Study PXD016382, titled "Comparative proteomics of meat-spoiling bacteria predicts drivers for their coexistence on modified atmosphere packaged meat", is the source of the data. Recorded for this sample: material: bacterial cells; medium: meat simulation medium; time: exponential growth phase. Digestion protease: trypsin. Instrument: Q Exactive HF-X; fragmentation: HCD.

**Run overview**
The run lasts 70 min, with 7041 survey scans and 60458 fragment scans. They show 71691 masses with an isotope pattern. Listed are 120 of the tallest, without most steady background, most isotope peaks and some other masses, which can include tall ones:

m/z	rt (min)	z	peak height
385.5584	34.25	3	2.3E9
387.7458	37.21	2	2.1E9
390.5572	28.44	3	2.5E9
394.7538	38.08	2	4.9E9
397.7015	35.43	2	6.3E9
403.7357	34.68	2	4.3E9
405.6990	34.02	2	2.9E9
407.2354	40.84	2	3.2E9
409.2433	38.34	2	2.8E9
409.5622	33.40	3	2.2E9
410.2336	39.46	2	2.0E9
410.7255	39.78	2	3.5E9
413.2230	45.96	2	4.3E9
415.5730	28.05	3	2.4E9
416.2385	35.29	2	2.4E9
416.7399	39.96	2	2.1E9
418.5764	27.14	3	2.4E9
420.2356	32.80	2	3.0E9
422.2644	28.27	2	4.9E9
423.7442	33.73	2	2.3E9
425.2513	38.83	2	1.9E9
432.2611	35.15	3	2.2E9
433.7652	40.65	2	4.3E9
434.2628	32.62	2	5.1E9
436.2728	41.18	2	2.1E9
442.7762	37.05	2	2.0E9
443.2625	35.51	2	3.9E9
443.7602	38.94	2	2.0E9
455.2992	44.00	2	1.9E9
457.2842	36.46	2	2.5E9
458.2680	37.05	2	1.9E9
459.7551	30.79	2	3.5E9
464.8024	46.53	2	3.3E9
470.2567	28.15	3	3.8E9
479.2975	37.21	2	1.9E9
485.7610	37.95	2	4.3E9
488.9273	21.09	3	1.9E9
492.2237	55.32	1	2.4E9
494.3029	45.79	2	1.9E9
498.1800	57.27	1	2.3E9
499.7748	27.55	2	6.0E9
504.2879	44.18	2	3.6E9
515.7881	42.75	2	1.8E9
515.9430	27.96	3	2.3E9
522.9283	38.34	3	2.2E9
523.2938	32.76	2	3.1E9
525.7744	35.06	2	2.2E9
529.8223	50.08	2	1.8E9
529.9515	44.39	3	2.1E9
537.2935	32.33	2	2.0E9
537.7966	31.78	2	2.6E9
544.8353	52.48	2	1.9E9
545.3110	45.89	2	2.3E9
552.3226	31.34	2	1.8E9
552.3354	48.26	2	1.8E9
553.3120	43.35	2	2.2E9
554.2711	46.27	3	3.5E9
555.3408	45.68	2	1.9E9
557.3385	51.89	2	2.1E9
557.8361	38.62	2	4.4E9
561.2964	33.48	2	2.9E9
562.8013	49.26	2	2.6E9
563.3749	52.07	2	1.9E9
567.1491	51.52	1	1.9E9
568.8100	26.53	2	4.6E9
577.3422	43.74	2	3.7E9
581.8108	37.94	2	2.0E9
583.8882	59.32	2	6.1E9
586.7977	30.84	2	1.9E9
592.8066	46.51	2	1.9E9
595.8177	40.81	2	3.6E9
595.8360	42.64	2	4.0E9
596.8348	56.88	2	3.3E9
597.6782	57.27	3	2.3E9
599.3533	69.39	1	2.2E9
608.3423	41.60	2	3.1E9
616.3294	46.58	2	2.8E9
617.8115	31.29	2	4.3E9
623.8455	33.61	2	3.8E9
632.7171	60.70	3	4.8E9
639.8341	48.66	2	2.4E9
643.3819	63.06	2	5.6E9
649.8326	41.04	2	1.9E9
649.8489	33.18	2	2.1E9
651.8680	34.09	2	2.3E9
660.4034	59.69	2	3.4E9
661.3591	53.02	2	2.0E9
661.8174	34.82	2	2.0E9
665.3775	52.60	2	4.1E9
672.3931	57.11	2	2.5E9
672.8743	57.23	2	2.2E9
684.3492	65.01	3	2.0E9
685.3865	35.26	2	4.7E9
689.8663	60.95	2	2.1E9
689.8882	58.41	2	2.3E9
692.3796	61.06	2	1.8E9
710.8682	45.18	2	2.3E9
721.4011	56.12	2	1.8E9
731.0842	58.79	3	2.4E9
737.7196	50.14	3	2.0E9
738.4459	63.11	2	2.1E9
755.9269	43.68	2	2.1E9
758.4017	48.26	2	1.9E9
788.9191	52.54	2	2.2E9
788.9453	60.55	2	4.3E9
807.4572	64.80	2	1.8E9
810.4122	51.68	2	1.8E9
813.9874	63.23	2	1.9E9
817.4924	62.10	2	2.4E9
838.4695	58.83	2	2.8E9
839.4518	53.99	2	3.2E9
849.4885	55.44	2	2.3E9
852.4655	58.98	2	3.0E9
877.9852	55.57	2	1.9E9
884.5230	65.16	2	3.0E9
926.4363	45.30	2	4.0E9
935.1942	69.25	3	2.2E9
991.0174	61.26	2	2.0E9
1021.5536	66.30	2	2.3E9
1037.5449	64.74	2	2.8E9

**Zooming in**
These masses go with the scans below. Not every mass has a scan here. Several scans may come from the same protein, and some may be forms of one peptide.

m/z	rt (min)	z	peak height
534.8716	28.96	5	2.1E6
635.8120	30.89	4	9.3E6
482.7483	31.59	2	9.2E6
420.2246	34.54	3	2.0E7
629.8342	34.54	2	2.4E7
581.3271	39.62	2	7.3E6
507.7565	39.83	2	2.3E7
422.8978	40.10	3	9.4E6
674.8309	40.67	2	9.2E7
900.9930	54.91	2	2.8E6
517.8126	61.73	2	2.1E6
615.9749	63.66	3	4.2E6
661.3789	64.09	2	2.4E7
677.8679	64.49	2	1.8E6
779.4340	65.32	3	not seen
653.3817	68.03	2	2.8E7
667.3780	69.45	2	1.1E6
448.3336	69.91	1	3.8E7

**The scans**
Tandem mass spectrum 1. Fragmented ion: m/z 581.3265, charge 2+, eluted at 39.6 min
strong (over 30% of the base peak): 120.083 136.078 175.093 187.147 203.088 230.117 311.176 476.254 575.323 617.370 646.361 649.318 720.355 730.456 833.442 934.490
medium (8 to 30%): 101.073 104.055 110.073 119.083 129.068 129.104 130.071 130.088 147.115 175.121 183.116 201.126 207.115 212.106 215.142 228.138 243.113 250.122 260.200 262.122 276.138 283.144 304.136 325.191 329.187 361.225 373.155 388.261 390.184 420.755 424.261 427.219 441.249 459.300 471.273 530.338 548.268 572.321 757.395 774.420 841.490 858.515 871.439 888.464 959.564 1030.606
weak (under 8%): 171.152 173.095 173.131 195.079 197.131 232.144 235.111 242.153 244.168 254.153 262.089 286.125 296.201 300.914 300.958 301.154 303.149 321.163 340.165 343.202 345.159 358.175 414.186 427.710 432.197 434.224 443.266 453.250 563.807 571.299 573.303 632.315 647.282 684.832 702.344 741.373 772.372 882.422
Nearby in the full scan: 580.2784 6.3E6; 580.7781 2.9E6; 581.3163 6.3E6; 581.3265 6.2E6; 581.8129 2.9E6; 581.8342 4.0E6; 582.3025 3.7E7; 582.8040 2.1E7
Interpretation: MATQLSAAGAIK
Estimated probability: 99%
From: Mevalonate kinase (mvk, A0A1D2LEX1)
Assigned peaks:
ion	m/z
y7	617.37
y8	730.46
a2	175.09
SAA internal	230.12
b2	203.09
imm Q	101.07
y1	147.12
imm M	104.06
y10	959.56
y1-18	129.10
y9	858.52
y6	530.34
b3	304.14
y9-17	841.49
y2	260.20
SAA-18 internal	212.11
TQL-18 internal	325.19
y4	388.26
y5	459.30
y11	1030.61
parent-18^2	572.32
y1-17	130.09
a3	276.14
ATQ-18 internal	283.14
y9-18^2	420.76
b3-18	286.13
TQL internal	343.20
b4-18	414.19
b4	432.20
b6	632.32
GAI internal	242.15
ATQ internal	301.15
Probable co-eluting peptide: GAVTIATNMAGR, charge 2, m/z 581.31; its peaks: b2 129.07, y1 175.12, b3 228.14, y2 232.14, b4 329.19, y4 434.22, y5 548.27, y6 649.32, y7 720.36, y8 833.44, y9 934.49

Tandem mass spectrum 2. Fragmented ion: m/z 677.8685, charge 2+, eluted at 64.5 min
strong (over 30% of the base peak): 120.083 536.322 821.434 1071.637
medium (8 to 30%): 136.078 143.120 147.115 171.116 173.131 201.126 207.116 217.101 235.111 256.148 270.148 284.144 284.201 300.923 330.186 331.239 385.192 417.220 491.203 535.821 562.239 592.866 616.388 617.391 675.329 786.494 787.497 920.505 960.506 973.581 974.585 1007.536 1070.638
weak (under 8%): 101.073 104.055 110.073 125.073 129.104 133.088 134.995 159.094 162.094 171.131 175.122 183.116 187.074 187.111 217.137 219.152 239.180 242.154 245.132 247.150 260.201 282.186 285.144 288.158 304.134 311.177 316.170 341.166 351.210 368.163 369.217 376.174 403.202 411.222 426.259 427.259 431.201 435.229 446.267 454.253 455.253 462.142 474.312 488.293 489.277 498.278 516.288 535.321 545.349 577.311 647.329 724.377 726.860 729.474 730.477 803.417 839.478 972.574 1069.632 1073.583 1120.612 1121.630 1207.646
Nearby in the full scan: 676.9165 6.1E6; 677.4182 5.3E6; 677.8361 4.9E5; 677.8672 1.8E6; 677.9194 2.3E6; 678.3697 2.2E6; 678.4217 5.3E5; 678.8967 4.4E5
Interpretation: FSLSVPFMDALK
Estimated probability: 99%
From: Putative transcriptional regulator of pyridoxine metabolism (BTBSAS_120030, A0A2X0QDQ7)
Assigned peaks:
ion	m/z
y7	821.43
imm F	120.08
b2	235.11
b4-18	417.22
a2	207.12
y9	1007.54
b3-18	330.19
PFMDA internal	562.24
PFMD internal	491.20
y8	920.51
y1	147.12
PFMDAL internal	675.33
b2-18	217.10
SLS-18 internal	270.15
y3	331.24
y7^2	411.22
y10	1120.61
b4	435.23
y5	577.31
y4	446.27
y1-18	129.10
MDAL internal	431.20
b5-18	516.29
PFM internal	376.17
SLS internal	288.16
y6	724.38
y2	260.20
imm M	104.06
y7-18	803.42
y11	1207.65

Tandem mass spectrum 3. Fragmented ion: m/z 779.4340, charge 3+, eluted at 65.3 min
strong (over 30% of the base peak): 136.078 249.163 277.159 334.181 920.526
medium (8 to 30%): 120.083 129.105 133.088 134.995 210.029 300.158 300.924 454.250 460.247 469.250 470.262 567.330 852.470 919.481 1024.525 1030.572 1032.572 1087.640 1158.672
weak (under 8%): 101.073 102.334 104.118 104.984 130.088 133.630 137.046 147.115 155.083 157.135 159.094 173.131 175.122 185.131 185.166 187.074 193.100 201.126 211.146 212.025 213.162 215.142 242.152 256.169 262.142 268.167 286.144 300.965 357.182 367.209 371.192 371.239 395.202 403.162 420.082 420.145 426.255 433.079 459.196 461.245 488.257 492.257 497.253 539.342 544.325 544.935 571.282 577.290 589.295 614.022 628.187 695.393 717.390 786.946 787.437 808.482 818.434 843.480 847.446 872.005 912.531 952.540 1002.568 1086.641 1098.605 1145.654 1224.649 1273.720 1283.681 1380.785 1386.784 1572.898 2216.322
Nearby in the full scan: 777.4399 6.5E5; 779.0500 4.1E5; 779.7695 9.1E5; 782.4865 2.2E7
Interpretation: YLGYPGLWLQLLTTKEPTDK
Estimated probability: 99%
From: DUF1385 domain-containing protein (BTBSAS_100038, A0A2X0RZM5)
Assigned peaks:
ion	m/z
y16^2	920.53
a2	249.16
imm Y	136.08
b3	334.18
b2	277.16
a4	469.25
y4	460.25
y18^2	1030.57
y8	919.48
y9	1032.57
PGLW internal	454.25
y1-18	129.11
y1	147.12
y11	1273.72
y10	1145.65
y12	1386.78
y5-18^2	286.14
y6	717.39
PGLWLQ internal	695.39
PG internal	155.08
PGL internal	268.17
y5	589.30
y7	818.43
y13^2	786.95
LT internal	215.14
y1-17	130.09
y2	262.14
y13	1572.90
y15^2	872.01
LQ internal	242.15
y5-18	571.28
imm Q	101.07
b4	497.25
imm W	159.09
y14^2	843.48

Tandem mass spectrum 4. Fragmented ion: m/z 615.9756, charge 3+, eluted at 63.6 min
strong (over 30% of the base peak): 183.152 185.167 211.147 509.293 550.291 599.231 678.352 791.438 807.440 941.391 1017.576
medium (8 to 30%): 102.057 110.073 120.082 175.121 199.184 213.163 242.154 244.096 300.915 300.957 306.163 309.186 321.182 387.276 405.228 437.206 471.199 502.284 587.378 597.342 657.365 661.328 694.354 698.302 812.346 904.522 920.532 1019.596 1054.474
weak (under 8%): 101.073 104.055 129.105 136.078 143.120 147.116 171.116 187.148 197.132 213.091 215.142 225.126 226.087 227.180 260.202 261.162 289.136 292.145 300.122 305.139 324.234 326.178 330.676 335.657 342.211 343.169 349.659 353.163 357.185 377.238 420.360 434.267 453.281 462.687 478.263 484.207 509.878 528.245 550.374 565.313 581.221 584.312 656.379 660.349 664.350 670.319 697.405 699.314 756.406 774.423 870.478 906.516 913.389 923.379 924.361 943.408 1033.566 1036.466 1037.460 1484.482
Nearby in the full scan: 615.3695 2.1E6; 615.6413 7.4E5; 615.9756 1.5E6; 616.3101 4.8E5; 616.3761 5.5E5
Interpretation: HSQMDVNELLQLMMR isolated at M+1
Estimated probability: 99%
From: Master regulator for biofilm formation via regulation of RNase Y (rnyA, A0A1D2L3A4)
Assigned peaks:
ion	m/z
y5	678.35
y6	791.44
b8	941.39
y4	550.29
b5	599.23
y3	437.21
b7	812.35
b6	698.30
y1	175.12
b8^2	471.20
y7	904.52
imm E	102.06
b9	1054.47
y2	306.16
y5-17	661.33
imm H	110.07
imm Q	101.07
b4	484.21
b5^2	300.12
b3	353.16
b9-18 isotope	1037.46
y2-17	289.14
b8-17^2	462.69
imm M	104.06
y8	1033.57
a8	913.39
b5-18	581.22
b8-17	924.36
b9-18	1036.47
b8-18	923.38

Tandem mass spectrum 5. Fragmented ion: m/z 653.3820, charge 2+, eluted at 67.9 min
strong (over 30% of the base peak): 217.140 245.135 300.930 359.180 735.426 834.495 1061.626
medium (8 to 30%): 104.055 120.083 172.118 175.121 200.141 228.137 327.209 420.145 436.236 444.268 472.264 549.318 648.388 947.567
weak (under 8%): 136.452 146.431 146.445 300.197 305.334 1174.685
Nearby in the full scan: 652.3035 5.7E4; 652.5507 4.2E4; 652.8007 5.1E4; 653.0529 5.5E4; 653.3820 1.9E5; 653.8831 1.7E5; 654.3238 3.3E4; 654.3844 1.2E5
Interpretation: MINIVSVLFNR
Estimated probability: 99%
From: DUF1269 domain-containing protein (BTBSAS_230019, A0A1D2KAT2)
Assigned peaks:
ion	m/z
y7	834.50
b3	359.18
y6	735.43
a2	217.14
y9	1061.63
b2	245.14
IN internal	228.14
IN-28 internal	200.14
imm M	104.06
b4	472.26
imm F	120.08
y4	549.32
y8	947.57
y3	436.24
a4	444.27
y5	648.39
y1	175.12
NIV internal	327.21
IVS internal	300.20

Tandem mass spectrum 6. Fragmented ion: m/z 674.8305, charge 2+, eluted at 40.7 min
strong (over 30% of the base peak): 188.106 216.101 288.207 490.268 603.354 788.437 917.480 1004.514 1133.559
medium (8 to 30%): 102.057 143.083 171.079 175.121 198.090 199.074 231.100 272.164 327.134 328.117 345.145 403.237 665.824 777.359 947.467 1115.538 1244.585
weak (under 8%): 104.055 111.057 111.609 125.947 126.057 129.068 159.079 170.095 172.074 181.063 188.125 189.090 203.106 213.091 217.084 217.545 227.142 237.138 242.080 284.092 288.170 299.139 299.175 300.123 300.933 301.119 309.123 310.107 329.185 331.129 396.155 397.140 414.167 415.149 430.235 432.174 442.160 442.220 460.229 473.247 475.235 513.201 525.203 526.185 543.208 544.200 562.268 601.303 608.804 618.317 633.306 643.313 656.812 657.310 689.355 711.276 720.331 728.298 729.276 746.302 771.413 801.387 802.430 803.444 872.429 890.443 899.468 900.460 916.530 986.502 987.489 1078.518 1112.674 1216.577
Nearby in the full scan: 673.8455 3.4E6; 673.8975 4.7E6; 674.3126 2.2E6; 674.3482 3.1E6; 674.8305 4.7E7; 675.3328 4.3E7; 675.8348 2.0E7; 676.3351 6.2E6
Interpretation: NTESENALSDLR
Estimated probability: 99%
From: DUF1269 domain-containing protein (BTBSAS_230019, A0A1D2KAT2)
Assigned peaks:
ion	m/z
y9	1004.51
y2	288.21
b2	216.10
y10	1133.56
a2	188.11
y7	788.44
y4	490.27
y5	603.35
y8	917.48
b3-18	327.13
b2-18	198.09
imm E	102.06
b2-17	199.07
y1	175.12
b3	345.15
y3	403.24
ALS internal	272.16
parent-18^2	665.82
TE internal	231.10
y10-18	1115.54
b3-17	328.12
b4-18	414.17
b7-17	729.28
y9-17	987.49
b5-18	543.21
ES internal	217.08
b4	432.17
y11-18^2	608.80
y7-17	771.41
TE-28 internal	203.11
y9-18	986.50
b7	746.30
b4-17	415.15
y8-17	900.46
y8-18	899.47
TE-18 internal	213.09
b7-18	728.30
ES-28 internal	189.09
SEN internal	331.13
y6-17^2	329.19
b5-17	544.20
NAL internal	299.18

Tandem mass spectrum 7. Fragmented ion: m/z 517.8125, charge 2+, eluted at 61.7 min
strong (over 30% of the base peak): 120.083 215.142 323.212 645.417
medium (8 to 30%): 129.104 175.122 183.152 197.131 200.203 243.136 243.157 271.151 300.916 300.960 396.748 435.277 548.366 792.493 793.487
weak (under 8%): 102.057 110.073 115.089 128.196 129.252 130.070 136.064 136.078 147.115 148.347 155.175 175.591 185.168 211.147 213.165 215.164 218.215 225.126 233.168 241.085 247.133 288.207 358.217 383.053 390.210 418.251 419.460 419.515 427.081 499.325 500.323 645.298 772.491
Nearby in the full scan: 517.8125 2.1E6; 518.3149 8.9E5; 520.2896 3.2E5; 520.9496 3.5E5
Interpretation: ELFPIFIR
Estimated probability: 99%
From: Gluconate kinase (gntK, A0A2X0QPB6)
Assigned peaks:
ion	m/z
imm F	120.08
y5	645.42
a2	215.14
y5^2	323.21
y3	435.28
y6	792.49
b2	243.14
y4	548.37
PI-28 internal	183.15
y1	175.12
y6^2	396.75
PI internal	211.15
b2-18	225.13
y2	288.21
LFP internal	358.22
a1	102.06
y3-17	418.25
b3	390.21

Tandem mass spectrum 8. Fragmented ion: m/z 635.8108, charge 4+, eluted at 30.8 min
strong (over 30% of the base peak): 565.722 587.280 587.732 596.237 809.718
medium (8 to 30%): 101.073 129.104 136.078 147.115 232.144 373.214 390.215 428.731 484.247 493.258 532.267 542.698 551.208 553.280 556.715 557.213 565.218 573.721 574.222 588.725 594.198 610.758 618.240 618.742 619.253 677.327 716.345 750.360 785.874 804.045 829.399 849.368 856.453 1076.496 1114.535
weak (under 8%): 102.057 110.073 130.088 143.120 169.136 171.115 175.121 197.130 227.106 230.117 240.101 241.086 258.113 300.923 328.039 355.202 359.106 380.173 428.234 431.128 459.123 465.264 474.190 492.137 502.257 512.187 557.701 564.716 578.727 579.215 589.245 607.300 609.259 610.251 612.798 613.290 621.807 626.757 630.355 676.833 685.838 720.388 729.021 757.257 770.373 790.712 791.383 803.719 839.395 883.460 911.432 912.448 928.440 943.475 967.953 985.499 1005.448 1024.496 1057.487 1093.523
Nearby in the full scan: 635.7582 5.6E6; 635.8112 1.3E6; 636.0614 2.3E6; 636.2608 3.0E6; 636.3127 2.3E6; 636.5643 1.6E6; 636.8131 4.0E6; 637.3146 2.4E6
Interpretation: IGGQHLNYSAEQQEEPEKEPEK
Estimated probability: 99%
From: DUF1385 domain-containing protein (BTBSAS_100038, A0A2X0RZM5)
Assigned peaks:
ion	m/z
y21^3	809.72
y7	856.45
y3	373.21
imm Y	136.08
y7^2	428.73
y4-18	484.25
y13^2	785.87
y14^2	829.40
b5	493.26
y1-18	129.10
y1	147.12
imm Q	101.07
y12^2	750.36
y9	1114.54
y11-17^2	677.33
imm E	102.06
y8	985.50
b2	171.12
y16^2	967.95
y10-17^2	613.29
y5	630.36
b7	720.39
y18^3	729.02
y20^3	790.71
y17^2	1024.50
y4	502.26
y3-18	355.20
imm H	110.07
y10-18^2	612.80
y1-17	130.09
y11^2	685.84
a5	465.26
b8	883.46
y11-18^2	676.83
y10^2	621.81
GGQH internal	380.17
a2	143.12

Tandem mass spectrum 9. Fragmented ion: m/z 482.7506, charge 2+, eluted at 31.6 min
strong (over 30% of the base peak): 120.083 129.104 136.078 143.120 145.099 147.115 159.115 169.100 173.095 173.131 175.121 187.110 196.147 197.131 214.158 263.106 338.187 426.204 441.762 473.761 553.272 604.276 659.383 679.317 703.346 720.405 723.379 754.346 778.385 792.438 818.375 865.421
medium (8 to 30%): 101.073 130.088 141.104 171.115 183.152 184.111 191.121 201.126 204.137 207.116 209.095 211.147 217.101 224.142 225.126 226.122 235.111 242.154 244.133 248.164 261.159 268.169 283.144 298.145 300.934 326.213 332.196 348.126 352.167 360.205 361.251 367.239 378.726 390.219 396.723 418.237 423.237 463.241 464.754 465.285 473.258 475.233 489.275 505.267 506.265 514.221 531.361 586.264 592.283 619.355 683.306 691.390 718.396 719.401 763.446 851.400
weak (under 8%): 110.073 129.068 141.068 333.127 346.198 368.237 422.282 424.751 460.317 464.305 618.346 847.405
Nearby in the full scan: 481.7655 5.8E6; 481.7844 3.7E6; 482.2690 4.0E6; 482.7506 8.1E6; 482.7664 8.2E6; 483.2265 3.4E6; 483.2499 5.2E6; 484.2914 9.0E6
Interpretation: VSVSEMANK
Estimated probability: 99%
From: Hydroxyethylthiazole kinase (thiM, A0A2X0QLP2)
Assigned peaks:
ion	m/z
y1-18	129.10
y6	679.32
a2	159.12
y8	865.42
b2	187.11
y7	778.39
y1	147.12
b8	818.38
b2-18	169.10
y1-17	130.09
y4	463.24
y2	261.16
y3	332.20
b3-18	268.17
y2-17	244.13
y5	592.28
SEM internal	348.13
y8-18	847.41

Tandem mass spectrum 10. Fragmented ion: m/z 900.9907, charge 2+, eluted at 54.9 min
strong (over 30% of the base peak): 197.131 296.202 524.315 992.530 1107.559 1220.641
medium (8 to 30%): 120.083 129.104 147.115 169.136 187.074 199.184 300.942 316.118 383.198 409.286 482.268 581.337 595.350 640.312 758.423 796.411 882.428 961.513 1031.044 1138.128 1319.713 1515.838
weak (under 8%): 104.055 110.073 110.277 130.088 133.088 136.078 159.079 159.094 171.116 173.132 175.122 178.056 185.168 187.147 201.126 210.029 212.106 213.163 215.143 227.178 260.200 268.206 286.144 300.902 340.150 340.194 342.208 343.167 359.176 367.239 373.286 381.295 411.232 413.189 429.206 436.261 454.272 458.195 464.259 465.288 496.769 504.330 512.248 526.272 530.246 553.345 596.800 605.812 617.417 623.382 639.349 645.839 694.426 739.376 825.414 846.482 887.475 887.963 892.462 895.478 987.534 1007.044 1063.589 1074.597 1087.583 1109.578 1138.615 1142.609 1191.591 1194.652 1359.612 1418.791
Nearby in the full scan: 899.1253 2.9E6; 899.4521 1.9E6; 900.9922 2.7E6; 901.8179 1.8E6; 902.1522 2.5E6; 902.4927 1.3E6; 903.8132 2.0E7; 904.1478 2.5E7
Interpretation: ADVPVVLDPVGVGASSYR
Estimated probability: 99%
From: Hydroxyethylthiazole kinase (thiM, A0A2X0QLP2)
Assigned peaks:
ion	m/z
y10	992.53
y11	1107.56
y12	1220.64
PVVLD internal	524.32
VPV internal	296.20
VP internal	197.13
y15^2	758.42
y13	1319.71
VP-28 internal	169.14
b5	482.27
y6	640.31
b4	383.20
y8	796.41
b6	581.34
y15	1515.84
PVVL internal	409.29
b2	187.07
b3	286.14
y1	175.12
y4	512.25
b7	694.43
y14	1418.79
imm Y	136.08
VL internal	213.16
y9	895.48
a2	159.08
DVPV internal	411.23
b5-18	464.26
y10^2	496.77
a5	454.27
VL-28 internal	185.17
a6	553.35

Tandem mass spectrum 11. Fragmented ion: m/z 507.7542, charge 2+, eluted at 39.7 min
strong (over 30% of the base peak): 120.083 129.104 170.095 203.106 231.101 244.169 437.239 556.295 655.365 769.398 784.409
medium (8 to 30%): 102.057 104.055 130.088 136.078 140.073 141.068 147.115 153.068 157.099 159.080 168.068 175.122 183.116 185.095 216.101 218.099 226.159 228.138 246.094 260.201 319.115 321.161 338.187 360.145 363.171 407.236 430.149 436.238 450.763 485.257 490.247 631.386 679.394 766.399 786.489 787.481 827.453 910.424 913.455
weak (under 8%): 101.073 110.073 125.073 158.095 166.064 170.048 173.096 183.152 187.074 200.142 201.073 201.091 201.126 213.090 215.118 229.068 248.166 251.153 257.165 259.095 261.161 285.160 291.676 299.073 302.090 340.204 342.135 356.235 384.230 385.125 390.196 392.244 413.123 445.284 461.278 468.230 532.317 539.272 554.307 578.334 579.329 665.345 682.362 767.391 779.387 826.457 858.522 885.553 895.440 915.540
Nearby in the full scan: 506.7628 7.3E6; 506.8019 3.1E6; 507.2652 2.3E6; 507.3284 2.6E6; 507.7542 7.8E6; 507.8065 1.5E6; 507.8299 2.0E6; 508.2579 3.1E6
Interpretation: TEEVAFYR
Estimated probability: 99%
From: Master regulator for biofilm formation via regulation of RNase Y (rnyA, A0A1D2L3A4)
Assigned peaks:
ion	m/z
y6	784.41
a2	203.11
b2	231.10
y4	556.30
y5	655.37
imm F	120.08
b3	360.15
y1	175.12
y3	485.26
y2	338.19
imm Y	136.08
y2-17	321.16
y7	913.46
imm E	102.06
y6-18	766.40
b3-18	342.14
b2-18	213.09
y3-17	468.23
y1-17	158.10
EE internal	259.10
y7-18	895.44
y4-17	539.27

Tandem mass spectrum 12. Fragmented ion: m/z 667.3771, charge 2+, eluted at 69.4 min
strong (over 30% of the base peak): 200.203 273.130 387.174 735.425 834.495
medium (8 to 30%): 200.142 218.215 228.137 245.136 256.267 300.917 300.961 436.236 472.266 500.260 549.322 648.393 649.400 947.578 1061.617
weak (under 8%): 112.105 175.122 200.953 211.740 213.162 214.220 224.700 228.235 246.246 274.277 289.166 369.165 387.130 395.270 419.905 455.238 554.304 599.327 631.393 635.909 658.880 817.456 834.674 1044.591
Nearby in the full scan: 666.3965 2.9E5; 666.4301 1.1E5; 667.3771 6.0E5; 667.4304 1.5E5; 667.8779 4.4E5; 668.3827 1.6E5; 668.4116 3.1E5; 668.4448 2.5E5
Against scan 5, the neutral mass is about 27.99 Da heavier. The peaks in common include that scan's y1, y3, y4, y5, y6, y7, y8 and y9. Moved by the same mass: that scan's b2 to 273.13, b3 to 387.17, b4 to 500.26.
Interpretation: [Formyl]-MINIVSVLFNR
Estimated probability: 80%
Lower-ranked matches: something else, 20%
From: DUF1269 domain-containing protein (BTBSAS_230019, A0A1D2KAT2), if the peptide is right
Assigned peaks:
ion	m/z
y7	834.50
y6	735.43
b3	387.17
b2	273.13
b4	500.26
IN internal	228.14
y4	549.32
y3	436.24
y8	947.58
y9	1061.62
IN-28 internal	200.14
y5	648.39
a4	472.27
a2	245.14
y1	175.12
b5	599.33
b3-18	369.17
y2	289.17
y9-17	1044.59
IV internal	213.16

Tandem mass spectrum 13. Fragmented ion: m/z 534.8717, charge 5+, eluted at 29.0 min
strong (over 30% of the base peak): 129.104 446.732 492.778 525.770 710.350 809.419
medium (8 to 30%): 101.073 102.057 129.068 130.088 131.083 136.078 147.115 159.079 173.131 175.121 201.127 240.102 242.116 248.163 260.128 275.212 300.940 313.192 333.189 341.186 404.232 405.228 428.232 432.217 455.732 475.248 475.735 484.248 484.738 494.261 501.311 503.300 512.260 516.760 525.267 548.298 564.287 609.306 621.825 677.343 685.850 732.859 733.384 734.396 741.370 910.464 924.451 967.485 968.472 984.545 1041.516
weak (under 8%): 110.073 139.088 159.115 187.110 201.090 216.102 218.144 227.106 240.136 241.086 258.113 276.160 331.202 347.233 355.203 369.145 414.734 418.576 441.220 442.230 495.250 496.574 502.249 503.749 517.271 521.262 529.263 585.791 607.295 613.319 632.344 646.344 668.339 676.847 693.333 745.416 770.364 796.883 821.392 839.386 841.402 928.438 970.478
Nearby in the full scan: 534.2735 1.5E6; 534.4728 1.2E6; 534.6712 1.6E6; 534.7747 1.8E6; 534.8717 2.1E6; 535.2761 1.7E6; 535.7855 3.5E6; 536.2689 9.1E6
Interpretation: IGGQHLNYSAEQQEEPEKEPEKK isolated at M+2
Estimated probability: 90%
From: DUF1385 domain-containing protein (BTBSAS_100038, A0A2X0RZM5)
Assigned peaks:
ion	m/z
y1-18	129.10
y8^2	492.78
imm E	102.06
y1	147.12
imm Y	136.08
y11-17^2	677.34
imm Q	101.07
y4	501.31
y11^2	685.85
y10^2	621.83
y12-17^2	741.37
b5-18	475.25
y1-17	130.09
y9-18^2	548.30
y2	275.21
EPEK internal	484.25
b10-18^2	512.26
y8	984.55
b10	1041.52
b8^2	442.23
b10^2	521.26
imm H	110.07
PEK internal	355.20
y11-18^2	676.85
b9	970.48
b11^2	585.79
b22^3	841.40
y5-17	613.32

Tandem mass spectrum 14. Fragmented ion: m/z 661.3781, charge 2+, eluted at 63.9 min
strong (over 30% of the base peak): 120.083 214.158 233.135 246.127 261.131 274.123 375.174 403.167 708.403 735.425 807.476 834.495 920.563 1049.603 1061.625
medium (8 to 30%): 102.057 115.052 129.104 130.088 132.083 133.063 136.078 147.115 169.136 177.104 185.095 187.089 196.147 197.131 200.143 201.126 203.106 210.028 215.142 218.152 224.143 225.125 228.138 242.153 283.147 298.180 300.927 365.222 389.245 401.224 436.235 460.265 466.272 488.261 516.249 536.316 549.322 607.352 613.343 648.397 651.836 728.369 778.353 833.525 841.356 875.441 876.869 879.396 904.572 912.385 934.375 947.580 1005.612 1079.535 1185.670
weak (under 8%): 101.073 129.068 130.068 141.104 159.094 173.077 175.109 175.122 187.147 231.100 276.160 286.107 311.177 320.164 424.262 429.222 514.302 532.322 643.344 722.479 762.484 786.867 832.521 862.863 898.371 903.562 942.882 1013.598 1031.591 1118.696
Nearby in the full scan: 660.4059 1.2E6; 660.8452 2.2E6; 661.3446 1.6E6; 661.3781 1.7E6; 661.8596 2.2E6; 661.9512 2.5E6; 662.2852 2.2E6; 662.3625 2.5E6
Compared with scan 5, this peptide measures about 15.99 Da heavier. Recurring here: scan 5's y1, y3, y4, y5, y6, y7, y8 and y9. Moved by the same mass: scan 5's b2 to 261.13, b3 to 375.17, b4 to 488.26.
Interpretation: M[Oxidation]INIVSVLFNR
Estimated probability: 99%
From: DUF1269 domain-containing protein (BTBSAS_230019, A0A1D2KAT2)
Assigned peaks:
ion	m/z
a2	233.14
imm F	120.08
y7	834.50
y9	1061.63
y6	735.43
b2	261.13
b3	375.17
b2-64	197.13
b4	488.26
y8	947.58
y4	549.32
y5	648.40
a4	460.27
y3	436.24
y1	175.12
b4-64	424.26
b3-64	311.18
Probable co-eluting peptide: SWELVTAFLEK, charge 2, m/z 661.86; its peaks: y1 147.12, b2 274.12, y2 276.16, y3 389.25, b3 403.17, b4 516.25, y4 536.32, y5 607.35, y6 708.40, y7 807.48, y8 920.56, y9 1049.60

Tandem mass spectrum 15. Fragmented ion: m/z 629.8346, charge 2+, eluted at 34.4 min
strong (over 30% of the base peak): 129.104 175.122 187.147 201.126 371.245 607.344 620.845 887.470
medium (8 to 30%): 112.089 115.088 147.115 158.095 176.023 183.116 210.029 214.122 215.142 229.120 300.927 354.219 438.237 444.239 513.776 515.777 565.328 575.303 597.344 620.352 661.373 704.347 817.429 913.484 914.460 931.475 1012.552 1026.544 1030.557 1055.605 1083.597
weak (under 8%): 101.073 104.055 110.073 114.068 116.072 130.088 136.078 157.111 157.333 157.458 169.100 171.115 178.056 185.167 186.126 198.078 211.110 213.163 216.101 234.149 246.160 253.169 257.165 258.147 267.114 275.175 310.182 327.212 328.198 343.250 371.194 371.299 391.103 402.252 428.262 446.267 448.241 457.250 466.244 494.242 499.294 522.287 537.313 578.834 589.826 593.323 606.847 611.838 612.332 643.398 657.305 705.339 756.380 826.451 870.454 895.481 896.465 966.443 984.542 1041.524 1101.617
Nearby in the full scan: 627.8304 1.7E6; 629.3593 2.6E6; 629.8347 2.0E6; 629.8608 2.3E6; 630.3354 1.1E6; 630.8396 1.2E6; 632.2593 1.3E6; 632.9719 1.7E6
Interpretation: EVVNLEHYQK
Estimated probability: 99%
From: Master regulator for biofilm formation via regulation of RNase Y (rnyA, A0A1D2L3A4)
Assigned peaks:
ion	m/z
a2	201.13
y1-18	129.10
b2	229.12
y7	931.48
y8	1030.56
y8^2	515.78
y5	704.35
y4	575.30
y1	147.12
y6	817.43
y3	438.24
y7-17	914.46
b2-18	211.11
y1-17	130.09
y7^2	466.24
imm Y	136.08
imm Q	101.07
b3-18	310.18
y2-17	258.15
y2	275.18
imm H	110.07
y2-18	257.17
b5-18	537.31

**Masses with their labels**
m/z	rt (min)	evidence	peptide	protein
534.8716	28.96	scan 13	IGGQHLNYSAEQQEEPEKEPEKK isolated at M+2	DUF1385 domain-containing protein (A0A2X0RZM5)
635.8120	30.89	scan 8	IGGQHLNYSAEQQEEPEKEPEK	DUF1385 domain-containing protein (A0A2X0RZM5)
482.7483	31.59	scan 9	VSVSEMANK	thiM
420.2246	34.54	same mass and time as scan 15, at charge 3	EVVNLEHYQK	rnyA
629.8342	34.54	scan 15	EVVNLEHYQK	rnyA
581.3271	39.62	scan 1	MATQLSAAGAIK	mvk
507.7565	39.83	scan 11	TEEVAFYR	rnyA
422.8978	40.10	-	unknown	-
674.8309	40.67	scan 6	NTESENALSDLR	DUF1269 domain-containing protein (A0A1D2KAT2)
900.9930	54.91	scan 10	ADVPVVLDPVGVGASSYR	thiM
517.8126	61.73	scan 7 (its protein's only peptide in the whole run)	ELFPIFIR	gntK (rests on one peptide)
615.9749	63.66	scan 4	HSQMDVNELLQLMMR isolated at M+1	rnyA
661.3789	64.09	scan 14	M[Oxidation]INIVSVLFNR	DUF1269 domain-containing protein (A0A1D2KAT2)
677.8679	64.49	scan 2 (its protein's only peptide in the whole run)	FSLSVPFMDALK	Putative transcriptional regulator of pyridoxine metabolism (A0A2X0QDQ7) (rests on one peptide)
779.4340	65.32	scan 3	YLGYPGLWLQLLTTKEPTDK	DUF1385 domain-containing protein (A0A2X0RZM5)
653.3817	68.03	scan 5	MINIVSVLFNR	DUF1269 domain-containing protein (A0A1D2KAT2)
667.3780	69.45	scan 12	[Formyl]-MINIVSVLFNR (uncertain)	DUF1269 domain-containing protein (A0A1D2KAT2), if the peptide is right
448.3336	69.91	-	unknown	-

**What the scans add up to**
- Scans 3, 8 and 13: 3 peptides of DUF1385 domain-containing protein (BTBSAS_100038, A0A2X0RZM5). These scans cover residues 70-92 and 264-283 of its 325 residues.
- Scans 4, 11 and 15: 3 peptides of Master regulator for biofilm formation via regulation of RNase Y (rnyA, A0A1D2L3A4). These scans cover residues 21-28, 53-62 and 91-105 of its 122 residues.
- Scans 5, 6 and 14: 2 peptides of DUF1269 domain-containing protein (BTBSAS_230019, A0A1D2KAT2). These scans cover residues 1-23 of its 196 residues. Scan 12 may belong here too.
- Scans 9 and 10: 2 peptides of Hydroxyethylthiazole kinase (thiM, A0A2X0QLP2). These scans cover residues 82-99 and 142-150 of its 268 residues.